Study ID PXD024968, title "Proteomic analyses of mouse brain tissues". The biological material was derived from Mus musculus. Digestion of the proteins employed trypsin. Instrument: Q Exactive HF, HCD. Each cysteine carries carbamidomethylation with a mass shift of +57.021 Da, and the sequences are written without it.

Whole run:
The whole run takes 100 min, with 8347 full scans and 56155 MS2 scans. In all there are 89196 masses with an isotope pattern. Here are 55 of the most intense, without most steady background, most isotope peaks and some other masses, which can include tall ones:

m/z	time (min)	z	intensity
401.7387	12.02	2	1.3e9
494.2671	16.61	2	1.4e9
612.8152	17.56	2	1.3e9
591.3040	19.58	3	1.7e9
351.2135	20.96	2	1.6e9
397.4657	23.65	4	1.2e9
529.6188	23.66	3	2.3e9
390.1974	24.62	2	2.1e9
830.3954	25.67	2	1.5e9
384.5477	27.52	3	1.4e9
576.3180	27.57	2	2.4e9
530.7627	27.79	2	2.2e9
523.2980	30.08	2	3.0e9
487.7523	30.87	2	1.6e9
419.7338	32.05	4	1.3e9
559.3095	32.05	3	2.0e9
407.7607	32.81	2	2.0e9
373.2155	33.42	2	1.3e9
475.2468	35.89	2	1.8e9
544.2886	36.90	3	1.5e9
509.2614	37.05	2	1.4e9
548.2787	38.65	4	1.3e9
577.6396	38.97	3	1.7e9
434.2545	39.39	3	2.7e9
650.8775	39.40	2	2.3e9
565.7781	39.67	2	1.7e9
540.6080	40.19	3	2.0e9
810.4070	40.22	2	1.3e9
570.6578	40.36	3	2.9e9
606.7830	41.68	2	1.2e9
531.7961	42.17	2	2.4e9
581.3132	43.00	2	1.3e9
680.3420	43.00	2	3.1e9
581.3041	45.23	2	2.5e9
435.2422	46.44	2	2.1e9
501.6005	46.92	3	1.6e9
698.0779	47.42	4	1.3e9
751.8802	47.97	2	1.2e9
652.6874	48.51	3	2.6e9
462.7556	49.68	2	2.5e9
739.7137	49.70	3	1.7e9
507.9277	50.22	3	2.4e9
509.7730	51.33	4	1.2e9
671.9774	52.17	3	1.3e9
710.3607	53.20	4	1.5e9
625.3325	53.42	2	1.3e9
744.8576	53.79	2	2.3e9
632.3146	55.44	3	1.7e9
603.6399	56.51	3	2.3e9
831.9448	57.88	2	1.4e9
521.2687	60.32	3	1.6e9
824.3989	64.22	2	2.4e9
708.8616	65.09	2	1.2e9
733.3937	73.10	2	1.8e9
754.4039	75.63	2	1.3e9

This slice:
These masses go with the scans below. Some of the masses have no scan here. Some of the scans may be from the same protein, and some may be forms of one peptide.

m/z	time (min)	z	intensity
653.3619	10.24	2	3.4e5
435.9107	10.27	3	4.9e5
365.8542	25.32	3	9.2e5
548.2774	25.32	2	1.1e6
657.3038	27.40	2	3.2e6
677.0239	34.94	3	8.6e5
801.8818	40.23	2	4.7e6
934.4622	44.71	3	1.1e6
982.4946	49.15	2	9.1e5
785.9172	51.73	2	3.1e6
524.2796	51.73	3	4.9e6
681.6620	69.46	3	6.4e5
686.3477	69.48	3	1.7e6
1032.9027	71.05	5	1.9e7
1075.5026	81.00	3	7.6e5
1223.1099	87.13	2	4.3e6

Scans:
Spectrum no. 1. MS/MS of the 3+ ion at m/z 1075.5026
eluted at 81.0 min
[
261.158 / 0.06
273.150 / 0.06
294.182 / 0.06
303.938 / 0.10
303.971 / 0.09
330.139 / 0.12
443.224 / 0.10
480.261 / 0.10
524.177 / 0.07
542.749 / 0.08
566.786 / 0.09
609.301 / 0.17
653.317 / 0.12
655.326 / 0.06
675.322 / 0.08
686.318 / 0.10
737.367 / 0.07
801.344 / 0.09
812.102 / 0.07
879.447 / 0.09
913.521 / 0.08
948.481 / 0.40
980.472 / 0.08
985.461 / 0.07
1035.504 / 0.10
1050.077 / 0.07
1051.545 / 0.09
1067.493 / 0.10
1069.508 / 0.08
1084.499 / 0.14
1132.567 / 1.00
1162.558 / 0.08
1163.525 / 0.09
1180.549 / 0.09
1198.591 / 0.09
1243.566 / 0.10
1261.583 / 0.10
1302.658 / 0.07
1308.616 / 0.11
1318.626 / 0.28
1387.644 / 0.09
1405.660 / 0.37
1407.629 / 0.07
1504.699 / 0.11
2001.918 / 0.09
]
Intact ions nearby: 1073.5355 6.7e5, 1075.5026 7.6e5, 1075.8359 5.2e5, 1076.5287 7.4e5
Marked peaks:
294.182 y2 +FK
480.261 y3 +W
609.301 y4 +E
948.481 y7 +PEI
1035.504 y8 +S
1132.567 y9 +P
566.786 y9^2+
1318.626 y11 +GE
1405.660 y12 +S
330.139 b3 +SQN
443.224 b4 +I
686.318 b6 +NE
1084.499 b10
1387.644 y12-18
1261.583 y22-17^2+
1180.549 b11-17
1069.508 parent-18^3+
261.158 int(LF)
524.177 int(FSCE)
653.317 int(PSPEIE)
Peptide matches:
#1 SQNINEGQNVLFSCEVSGEPSPEIEWFK (90%)
From: Titin (Ttn, A2ASS6)

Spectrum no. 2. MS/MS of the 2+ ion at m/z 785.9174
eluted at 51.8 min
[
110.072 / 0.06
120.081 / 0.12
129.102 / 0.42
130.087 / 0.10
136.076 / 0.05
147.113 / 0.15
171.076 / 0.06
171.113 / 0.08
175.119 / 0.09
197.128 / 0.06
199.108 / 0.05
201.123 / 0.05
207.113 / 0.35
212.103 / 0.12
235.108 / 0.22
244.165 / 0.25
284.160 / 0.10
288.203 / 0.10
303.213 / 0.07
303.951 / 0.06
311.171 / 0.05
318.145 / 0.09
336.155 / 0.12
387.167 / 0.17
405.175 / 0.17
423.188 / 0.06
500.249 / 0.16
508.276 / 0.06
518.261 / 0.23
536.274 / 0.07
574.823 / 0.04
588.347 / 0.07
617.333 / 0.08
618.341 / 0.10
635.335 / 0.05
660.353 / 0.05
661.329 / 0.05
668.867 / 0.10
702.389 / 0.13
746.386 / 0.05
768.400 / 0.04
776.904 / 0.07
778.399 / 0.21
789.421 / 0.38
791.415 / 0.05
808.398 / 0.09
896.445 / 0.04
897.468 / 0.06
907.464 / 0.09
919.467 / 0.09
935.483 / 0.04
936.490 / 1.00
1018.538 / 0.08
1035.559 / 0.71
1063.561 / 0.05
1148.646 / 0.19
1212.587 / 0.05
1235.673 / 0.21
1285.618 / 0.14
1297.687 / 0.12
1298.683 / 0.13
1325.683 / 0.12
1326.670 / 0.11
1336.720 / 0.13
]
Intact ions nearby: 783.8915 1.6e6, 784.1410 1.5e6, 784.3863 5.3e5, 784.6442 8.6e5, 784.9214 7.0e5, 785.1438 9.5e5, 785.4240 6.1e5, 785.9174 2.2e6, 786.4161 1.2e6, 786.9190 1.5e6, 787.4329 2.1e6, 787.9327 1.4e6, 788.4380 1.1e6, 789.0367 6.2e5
Marked peaks:
147.113 y1 +K
303.213 y2 +R
588.347 y5 +GVE
702.389 y6 +N
789.421 y7 +S
936.490 y8 +F
1035.559 y9 +V
1148.646 y10 +L
574.823 y10^2+
1235.673 y11 +S
618.341 y11^2+
1336.720 y12 +T
668.867 y12^2+
235.108 b2 +SF
336.155 b3 +T
423.188 b4 +S
536.274 b5 +L
635.335 b6 +V
129.102 y1-18
130.087 y1-17
919.467 y8-17
1018.538 y9-17
660.353 y12-17^2+
318.145 b3-18
405.175 b4-18
518.261 b5-18
617.333 b6-18
207.113 a2
508.276 a5
776.904 parent-18^2+
201.123 int(SL)
120.081 imm(F)
Peptide matches:
#1 SFTSLVFSNGVERK (99%)
From: Titin (Ttn, A2ASS6)

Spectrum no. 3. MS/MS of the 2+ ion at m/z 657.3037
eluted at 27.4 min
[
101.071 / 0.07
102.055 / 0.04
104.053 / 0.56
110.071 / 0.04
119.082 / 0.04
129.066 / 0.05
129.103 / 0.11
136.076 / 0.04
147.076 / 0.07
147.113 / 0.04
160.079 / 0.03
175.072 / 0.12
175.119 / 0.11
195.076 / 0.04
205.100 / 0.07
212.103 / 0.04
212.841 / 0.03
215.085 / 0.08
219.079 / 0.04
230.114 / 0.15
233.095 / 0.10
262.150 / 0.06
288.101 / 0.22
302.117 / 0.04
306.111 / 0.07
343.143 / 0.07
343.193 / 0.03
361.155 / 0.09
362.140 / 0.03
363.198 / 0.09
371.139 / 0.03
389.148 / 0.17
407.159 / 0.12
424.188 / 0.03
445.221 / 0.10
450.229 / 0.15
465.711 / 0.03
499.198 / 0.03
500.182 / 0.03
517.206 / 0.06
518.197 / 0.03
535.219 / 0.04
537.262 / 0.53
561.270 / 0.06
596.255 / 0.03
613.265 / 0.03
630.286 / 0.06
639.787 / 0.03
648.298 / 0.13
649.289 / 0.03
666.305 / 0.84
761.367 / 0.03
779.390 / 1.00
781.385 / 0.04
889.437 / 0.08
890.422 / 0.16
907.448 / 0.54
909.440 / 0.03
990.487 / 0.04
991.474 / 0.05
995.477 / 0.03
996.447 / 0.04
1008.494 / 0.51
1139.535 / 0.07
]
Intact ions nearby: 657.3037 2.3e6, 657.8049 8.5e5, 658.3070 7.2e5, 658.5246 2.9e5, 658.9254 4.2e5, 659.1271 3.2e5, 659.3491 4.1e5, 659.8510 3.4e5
Marked peaks:
175.119 y1 +R
262.150 y2 +S
363.198 y3 +T
450.229 y4 +S
537.262 y5 +S
666.305 y6 +E
779.390 y7 +L
907.448 y8 +Q
1008.494 y9 +T
1139.535 y10 +M
175.072 b2 +SS
306.111 b3 +M
407.159 b4 +T
535.219 b5 +Q
648.298 b6 +L
889.437 y8-18
890.422 y8-17
445.221 y8-18^2+
990.487 y9-18
991.474 y9-17
561.270 y10-18^2+
288.101 b3-18
389.148 b4-18
517.206 b5-18
630.286 b6-18
147.076 a2
205.100 int(MT-28)
212.103 int(TQ-18)
215.085 int(MT-18)
219.079 int(SM)
230.114 int(TQ)
233.095 int(MT)
343.143 int(MTQ-18)
361.155 int(MTQ)
101.071 imm(Q)
102.055 imm(E)
104.053 imm(M)
Peptide matches:
#1 SSMTQLESSTSR (99%)
From: Titin (Ttn, A2ASS6)

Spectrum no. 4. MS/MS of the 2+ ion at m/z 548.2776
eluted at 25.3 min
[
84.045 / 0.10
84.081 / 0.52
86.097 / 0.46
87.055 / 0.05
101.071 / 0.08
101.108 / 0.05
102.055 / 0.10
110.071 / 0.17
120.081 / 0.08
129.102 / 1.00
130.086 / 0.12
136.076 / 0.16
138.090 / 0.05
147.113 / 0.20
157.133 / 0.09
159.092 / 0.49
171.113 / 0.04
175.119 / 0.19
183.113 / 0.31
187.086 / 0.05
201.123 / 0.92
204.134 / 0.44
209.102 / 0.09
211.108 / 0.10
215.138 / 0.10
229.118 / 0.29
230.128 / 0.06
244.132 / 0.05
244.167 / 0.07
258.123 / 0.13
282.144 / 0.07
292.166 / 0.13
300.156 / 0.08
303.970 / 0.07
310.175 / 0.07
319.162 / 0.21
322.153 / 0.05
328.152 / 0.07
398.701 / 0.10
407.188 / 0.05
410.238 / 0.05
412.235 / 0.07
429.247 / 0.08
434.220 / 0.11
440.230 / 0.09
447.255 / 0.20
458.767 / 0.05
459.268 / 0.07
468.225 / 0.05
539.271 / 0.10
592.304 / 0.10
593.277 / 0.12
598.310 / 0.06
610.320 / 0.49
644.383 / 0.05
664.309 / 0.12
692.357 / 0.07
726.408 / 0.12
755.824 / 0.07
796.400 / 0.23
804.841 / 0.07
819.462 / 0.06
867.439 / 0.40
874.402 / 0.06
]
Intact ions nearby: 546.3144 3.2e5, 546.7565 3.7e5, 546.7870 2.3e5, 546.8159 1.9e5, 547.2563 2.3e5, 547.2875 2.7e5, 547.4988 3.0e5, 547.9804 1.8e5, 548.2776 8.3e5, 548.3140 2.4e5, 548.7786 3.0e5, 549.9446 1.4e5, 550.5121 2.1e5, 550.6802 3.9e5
Marked peaks:
147.113 y1 +K
204.134 y2 +G
319.162 y3 +D
447.255 y4 +K
610.320 y5 +Y
796.400 y6 +W
398.701 y6^2+
867.439 y7 +A
434.220 y7^2+
229.118 b2 +EV
300.156 b3 +A
129.102 y1-18
130.086 y1-17
429.247 y4-18
592.304 y5-18
211.108 b2-18
282.144 b3-18
468.225 b4-18
874.402 b7-18
102.055 a1
201.123 a2
539.271 parent-18^2+
171.113 int(VA)
230.128 int(AW-28)
244.132 int(KD)
258.123 int(AW)
292.166 int(YK)
84.045 imm(E-18)
84.081 imm(K-17)
101.108 imm(K)
136.076 imm(Y)
159.092 imm(W)
Peptide matches:
#1 EVAWYKDGK (99%)
From: Titin (Ttn, A2ASS6)

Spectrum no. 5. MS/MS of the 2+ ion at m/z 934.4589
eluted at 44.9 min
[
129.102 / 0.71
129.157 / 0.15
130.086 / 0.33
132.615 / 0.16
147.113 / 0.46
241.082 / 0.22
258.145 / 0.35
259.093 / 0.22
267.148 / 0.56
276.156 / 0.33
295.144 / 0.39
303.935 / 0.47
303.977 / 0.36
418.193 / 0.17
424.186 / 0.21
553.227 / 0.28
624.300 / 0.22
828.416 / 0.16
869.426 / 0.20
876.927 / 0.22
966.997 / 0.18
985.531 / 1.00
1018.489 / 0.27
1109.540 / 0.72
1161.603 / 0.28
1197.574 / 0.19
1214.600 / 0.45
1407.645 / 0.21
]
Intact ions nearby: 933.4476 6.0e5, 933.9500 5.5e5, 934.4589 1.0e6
Marked peaks: no ion series assigned
Peptide matches: unassigned

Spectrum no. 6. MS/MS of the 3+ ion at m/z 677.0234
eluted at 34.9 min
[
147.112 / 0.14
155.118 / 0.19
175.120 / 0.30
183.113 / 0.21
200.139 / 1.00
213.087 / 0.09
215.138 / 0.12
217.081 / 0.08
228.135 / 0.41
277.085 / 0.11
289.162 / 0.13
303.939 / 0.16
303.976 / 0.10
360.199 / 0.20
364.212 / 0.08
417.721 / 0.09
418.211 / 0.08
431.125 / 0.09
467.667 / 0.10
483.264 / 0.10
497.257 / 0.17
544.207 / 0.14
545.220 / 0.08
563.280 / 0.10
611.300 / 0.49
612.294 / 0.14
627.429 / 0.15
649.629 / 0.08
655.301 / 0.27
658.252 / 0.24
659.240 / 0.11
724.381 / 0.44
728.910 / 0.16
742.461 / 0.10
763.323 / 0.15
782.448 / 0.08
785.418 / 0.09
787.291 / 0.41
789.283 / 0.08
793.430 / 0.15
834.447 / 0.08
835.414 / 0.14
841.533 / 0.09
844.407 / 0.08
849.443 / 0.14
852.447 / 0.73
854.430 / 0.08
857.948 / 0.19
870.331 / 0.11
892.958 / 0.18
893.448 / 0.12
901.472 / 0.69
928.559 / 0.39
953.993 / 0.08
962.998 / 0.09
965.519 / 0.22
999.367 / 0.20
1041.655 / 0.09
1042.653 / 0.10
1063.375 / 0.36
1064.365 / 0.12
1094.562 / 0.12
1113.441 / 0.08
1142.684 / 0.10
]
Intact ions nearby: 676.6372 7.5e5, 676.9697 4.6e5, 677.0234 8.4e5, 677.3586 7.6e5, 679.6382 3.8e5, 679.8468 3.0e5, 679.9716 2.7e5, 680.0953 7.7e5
Marked peaks:
147.112 y1 +K
627.429 y5
742.461 y6 +D
841.533 y7 +V
928.559 y8 +S
1041.655 y9 +I
1142.684 y10 +T
728.910 y13^2+ +AEN
793.430 y14^2+ +E
857.948 y15^2+ +E
901.472 y16^2+ +S
228.135 b2 +NL
849.443 y15-17^2+
892.958 y16-17^2+
870.331 b8-17
200.139 a2
1042.653 y9 iso1
Peptide matches:
#1 NLSEEAENTISVDRPVKK (99%)
From: Calpain-3 (Capn3, Q64691)
Likely co-fragmented peptide: M(ox)EGDLNEMEIQLNHANR, charge 3, m/z 677.30; its peaks: y1 175.120, b2 277.085, y2 289.162, y3 360.199, y4 497.257, y5 611.300, y6 724.381, y7 852.447

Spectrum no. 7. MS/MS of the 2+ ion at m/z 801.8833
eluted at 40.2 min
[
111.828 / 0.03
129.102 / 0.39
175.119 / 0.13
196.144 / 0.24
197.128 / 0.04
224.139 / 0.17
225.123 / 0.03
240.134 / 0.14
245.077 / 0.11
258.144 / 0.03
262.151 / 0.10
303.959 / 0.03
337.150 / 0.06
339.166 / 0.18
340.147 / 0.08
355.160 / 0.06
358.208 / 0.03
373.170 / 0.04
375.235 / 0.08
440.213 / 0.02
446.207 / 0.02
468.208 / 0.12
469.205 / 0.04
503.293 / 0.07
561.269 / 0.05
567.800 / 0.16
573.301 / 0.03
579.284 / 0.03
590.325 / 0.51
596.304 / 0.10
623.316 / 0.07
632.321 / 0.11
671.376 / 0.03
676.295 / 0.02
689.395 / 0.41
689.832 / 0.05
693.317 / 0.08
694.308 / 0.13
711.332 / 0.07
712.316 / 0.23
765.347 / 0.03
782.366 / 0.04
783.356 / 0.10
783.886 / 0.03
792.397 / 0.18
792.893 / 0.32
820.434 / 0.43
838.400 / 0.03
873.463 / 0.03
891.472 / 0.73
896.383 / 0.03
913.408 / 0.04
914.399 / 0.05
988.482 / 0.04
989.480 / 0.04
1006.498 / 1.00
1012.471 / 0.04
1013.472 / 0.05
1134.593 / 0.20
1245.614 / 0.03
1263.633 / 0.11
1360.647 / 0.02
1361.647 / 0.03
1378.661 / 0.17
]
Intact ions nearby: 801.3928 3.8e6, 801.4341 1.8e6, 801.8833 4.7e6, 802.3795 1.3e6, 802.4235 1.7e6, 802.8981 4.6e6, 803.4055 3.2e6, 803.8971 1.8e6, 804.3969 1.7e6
Marked peaks: no ion series assigned
Peptide matches: unassigned

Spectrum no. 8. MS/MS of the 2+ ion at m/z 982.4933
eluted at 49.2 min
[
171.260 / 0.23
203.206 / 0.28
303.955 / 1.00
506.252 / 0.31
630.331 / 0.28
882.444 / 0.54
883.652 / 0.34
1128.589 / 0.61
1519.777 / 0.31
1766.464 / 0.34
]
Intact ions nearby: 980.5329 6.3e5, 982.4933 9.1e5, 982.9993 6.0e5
Marked peaks:
882.444 y8
1128.589 y10 +FV
1519.777 y13 +YEV
Peptide matches:
#1 LSDKYEVFVSPDGLTHR selected as M+1 (60%)
From: Immunoglobulin-like and fibronectin type III domain-containing protein 1 (Igfn1, Q3KNY0), if the peptide is right

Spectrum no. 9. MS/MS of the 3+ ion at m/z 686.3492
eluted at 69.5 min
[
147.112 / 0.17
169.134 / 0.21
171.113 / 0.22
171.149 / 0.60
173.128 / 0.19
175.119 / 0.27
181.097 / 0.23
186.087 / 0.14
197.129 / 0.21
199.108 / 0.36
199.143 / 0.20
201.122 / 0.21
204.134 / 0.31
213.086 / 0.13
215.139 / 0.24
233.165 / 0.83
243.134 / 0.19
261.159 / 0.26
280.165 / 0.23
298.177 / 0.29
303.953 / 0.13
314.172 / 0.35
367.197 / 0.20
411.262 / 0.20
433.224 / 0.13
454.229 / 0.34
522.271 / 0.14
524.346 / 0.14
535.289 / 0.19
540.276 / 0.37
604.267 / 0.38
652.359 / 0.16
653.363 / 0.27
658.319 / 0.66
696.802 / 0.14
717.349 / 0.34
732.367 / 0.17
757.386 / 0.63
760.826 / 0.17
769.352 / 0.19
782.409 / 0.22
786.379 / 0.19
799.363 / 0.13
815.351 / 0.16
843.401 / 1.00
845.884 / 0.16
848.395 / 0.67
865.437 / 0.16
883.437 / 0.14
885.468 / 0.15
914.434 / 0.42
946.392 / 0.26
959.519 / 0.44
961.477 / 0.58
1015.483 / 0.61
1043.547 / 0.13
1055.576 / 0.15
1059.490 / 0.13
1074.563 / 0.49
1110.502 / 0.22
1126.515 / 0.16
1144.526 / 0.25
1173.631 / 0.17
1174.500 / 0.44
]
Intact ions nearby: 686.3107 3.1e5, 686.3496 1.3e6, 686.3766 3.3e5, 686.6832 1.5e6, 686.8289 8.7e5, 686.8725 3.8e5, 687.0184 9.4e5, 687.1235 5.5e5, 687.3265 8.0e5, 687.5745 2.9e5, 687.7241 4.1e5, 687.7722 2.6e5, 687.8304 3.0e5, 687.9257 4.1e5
Marked peaks:
147.112 y1 +K
204.134 y2 +G
367.197 y3 +Y
454.229 y4 +S
658.319 y6 +GF
786.379 y7 +Q
843.401 y8 +G
914.434 y9 +A
1015.483 y10 +T
1144.526 y11 +E
261.159 b2 +FL
769.352 y7-17
1126.515 y11-18
233.165 a2
540.276 int(PTVGGQ)
Peptide matches:
#1 FLPTVGGQLETAGQGFSYGK (99%)
From: Myozenin-1 (Myoz1, Q9JK37)
Likely co-fragmented peptide: TPVLLMLGQEDR, charge 2, m/z 686.37; its peaks: y1 175.119, b2 199.108, b3 298.177, b4 411.262, b5 524.346, y5 604.267, y6 717.349, y7 848.395, y8 961.477, y9 1074.563, y10 1173.631

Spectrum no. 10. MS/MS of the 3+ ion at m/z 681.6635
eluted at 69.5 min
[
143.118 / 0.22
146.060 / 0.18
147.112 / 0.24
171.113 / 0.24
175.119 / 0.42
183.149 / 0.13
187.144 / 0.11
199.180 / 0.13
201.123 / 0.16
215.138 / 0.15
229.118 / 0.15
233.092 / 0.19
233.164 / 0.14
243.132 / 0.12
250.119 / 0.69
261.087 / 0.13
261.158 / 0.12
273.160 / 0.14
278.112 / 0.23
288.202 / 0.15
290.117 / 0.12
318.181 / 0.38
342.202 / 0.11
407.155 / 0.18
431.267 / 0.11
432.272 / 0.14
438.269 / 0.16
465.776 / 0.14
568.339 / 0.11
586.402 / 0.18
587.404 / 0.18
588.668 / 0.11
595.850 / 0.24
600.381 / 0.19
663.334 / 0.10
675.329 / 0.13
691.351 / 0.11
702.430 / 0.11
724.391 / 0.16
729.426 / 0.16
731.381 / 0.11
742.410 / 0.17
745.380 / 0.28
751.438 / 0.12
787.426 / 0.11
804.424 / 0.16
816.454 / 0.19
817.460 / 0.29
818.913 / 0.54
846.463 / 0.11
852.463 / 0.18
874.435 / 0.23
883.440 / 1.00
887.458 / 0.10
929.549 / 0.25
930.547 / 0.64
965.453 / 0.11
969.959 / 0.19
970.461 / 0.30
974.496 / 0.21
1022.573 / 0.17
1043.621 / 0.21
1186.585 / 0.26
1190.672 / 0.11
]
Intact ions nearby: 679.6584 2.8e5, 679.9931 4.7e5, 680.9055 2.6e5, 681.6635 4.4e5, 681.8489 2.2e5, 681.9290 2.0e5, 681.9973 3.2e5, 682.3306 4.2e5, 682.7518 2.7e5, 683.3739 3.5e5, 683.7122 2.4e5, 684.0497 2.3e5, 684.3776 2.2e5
Marked peaks:
175.119 y1 +R
288.202 y2 +I
600.381 y5 +AQL
729.426 y6 +E
1186.585 y10
745.380 y12^2+ +FR
818.913 y13^2+ +F
883.440 y14^2+ +E
278.112 b2 +NY
407.155 b3 +E
663.334 y11-17^2+
874.435 y14-18^2+
261.087 b2-17
250.119 a2
Peptide matches:
#1 NYEFFRPDNMEAQLIR (99%)
From: 6-phosphofructo-2-kinase/fructose-2,6-bisphosphatase 1 (Pfkfb1, P70266)
Likely co-fragmented peptide: GLFIIDDKGILR, charge 2, m/z 680.40; its peaks: b2 171.113, b3 318.181, b4 431.267, y5 586.402, y7 816.454

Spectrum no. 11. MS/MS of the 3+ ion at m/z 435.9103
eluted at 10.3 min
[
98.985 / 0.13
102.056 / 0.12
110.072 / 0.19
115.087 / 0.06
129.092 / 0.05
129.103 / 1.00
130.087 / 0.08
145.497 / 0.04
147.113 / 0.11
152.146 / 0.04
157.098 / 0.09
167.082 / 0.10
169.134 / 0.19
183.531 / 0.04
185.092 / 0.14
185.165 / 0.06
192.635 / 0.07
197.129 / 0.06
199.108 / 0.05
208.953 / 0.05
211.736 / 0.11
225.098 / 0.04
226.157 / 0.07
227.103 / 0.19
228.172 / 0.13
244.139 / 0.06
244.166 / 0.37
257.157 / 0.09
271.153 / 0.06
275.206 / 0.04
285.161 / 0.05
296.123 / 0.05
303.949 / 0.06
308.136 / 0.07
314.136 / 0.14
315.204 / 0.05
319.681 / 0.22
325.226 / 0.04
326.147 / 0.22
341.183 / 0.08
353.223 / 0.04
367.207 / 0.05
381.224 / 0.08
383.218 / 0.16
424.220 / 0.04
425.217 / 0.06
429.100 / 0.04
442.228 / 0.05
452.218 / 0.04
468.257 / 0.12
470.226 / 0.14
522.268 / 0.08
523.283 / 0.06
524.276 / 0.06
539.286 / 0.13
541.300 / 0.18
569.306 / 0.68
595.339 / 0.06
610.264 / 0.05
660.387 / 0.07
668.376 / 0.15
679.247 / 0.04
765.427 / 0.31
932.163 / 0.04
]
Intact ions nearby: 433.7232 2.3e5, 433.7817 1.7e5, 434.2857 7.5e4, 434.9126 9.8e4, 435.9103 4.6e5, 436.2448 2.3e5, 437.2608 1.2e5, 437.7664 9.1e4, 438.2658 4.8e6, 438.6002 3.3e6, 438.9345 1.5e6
Marked peaks:
147.113 y1 +K
244.166 y2 +P
381.224 y3 +H
468.257 y4 +S
569.306 y5 +T
668.376 y6 +V
765.427 y7 +P
383.218 y7^2+
228.172 b2 +VK
315.204 b3 +S
541.300 b5 +PE
271.153 b5^2+
319.681 b6^2+ +P
129.103 y1-18
130.087 y1-17
226.157 y2-18
524.276 b5-17
157.098 int(SP-28)
167.082 int(SP-18)
169.134 int(PV-28)
185.092 int(SP)
197.129 int(PV)
199.108 int(PE-28)
225.098 int(SH)
227.103 int(PE)
296.123 int(SPE-18)
308.136 int(TSH-18)
314.136 int(SPE)
326.147 int(TSH)
425.217 int(VTSH)
442.228 int(KSPE)
522.268 int(PVTSH)
102.056 imm(E)
110.072 imm(H)
Peptide matches:
#1 VKSPEPVTSHPK (99%)
From: Titin (Ttn, A2ASS6)

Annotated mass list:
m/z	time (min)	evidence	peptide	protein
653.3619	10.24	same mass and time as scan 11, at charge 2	VKSPEPVTSHPK	Ttn
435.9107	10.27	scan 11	VKSPEPVTSHPK	Ttn
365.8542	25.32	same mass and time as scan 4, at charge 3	EVAWYKDGK	Ttn
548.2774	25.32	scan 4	EVAWYKDGK	Ttn
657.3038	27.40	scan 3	SSMTQLESSTSR	Ttn
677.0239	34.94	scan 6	NLSEEAENTISVDRPVKK	Capn3
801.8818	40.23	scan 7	unassigned	-
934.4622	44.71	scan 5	unassigned	-
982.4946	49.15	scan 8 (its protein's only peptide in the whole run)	LSDKYEVFVSPDGLTHR selected as M+1 (uncertain)	Igfn1, if the peptide is right (rests on one peptide)
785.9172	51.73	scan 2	SFTSLVFSNGVERK	Ttn
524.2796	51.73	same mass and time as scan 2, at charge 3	SFTSLVFSNGVERK	Ttn
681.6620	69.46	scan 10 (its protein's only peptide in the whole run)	NYEFFRPDNMEAQLIR	Pfkfb1 (rests on one peptide)
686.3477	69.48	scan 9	FLPTVGGQLETAGQGFSYGK	Myoz1
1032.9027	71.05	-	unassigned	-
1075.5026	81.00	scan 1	SQNINEGQNVLFSCEVSGEPSPEIEWFK	Ttn
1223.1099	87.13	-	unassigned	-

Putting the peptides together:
- Scans 1, 2, 3, 4 and 11: 5 peptides of Titin (Ttn, A2ASS6). These scans cover residues 32870-32883, 34474-34485, 34537-34545, 34931-34958 and 35096-35107 of its 35213 residues.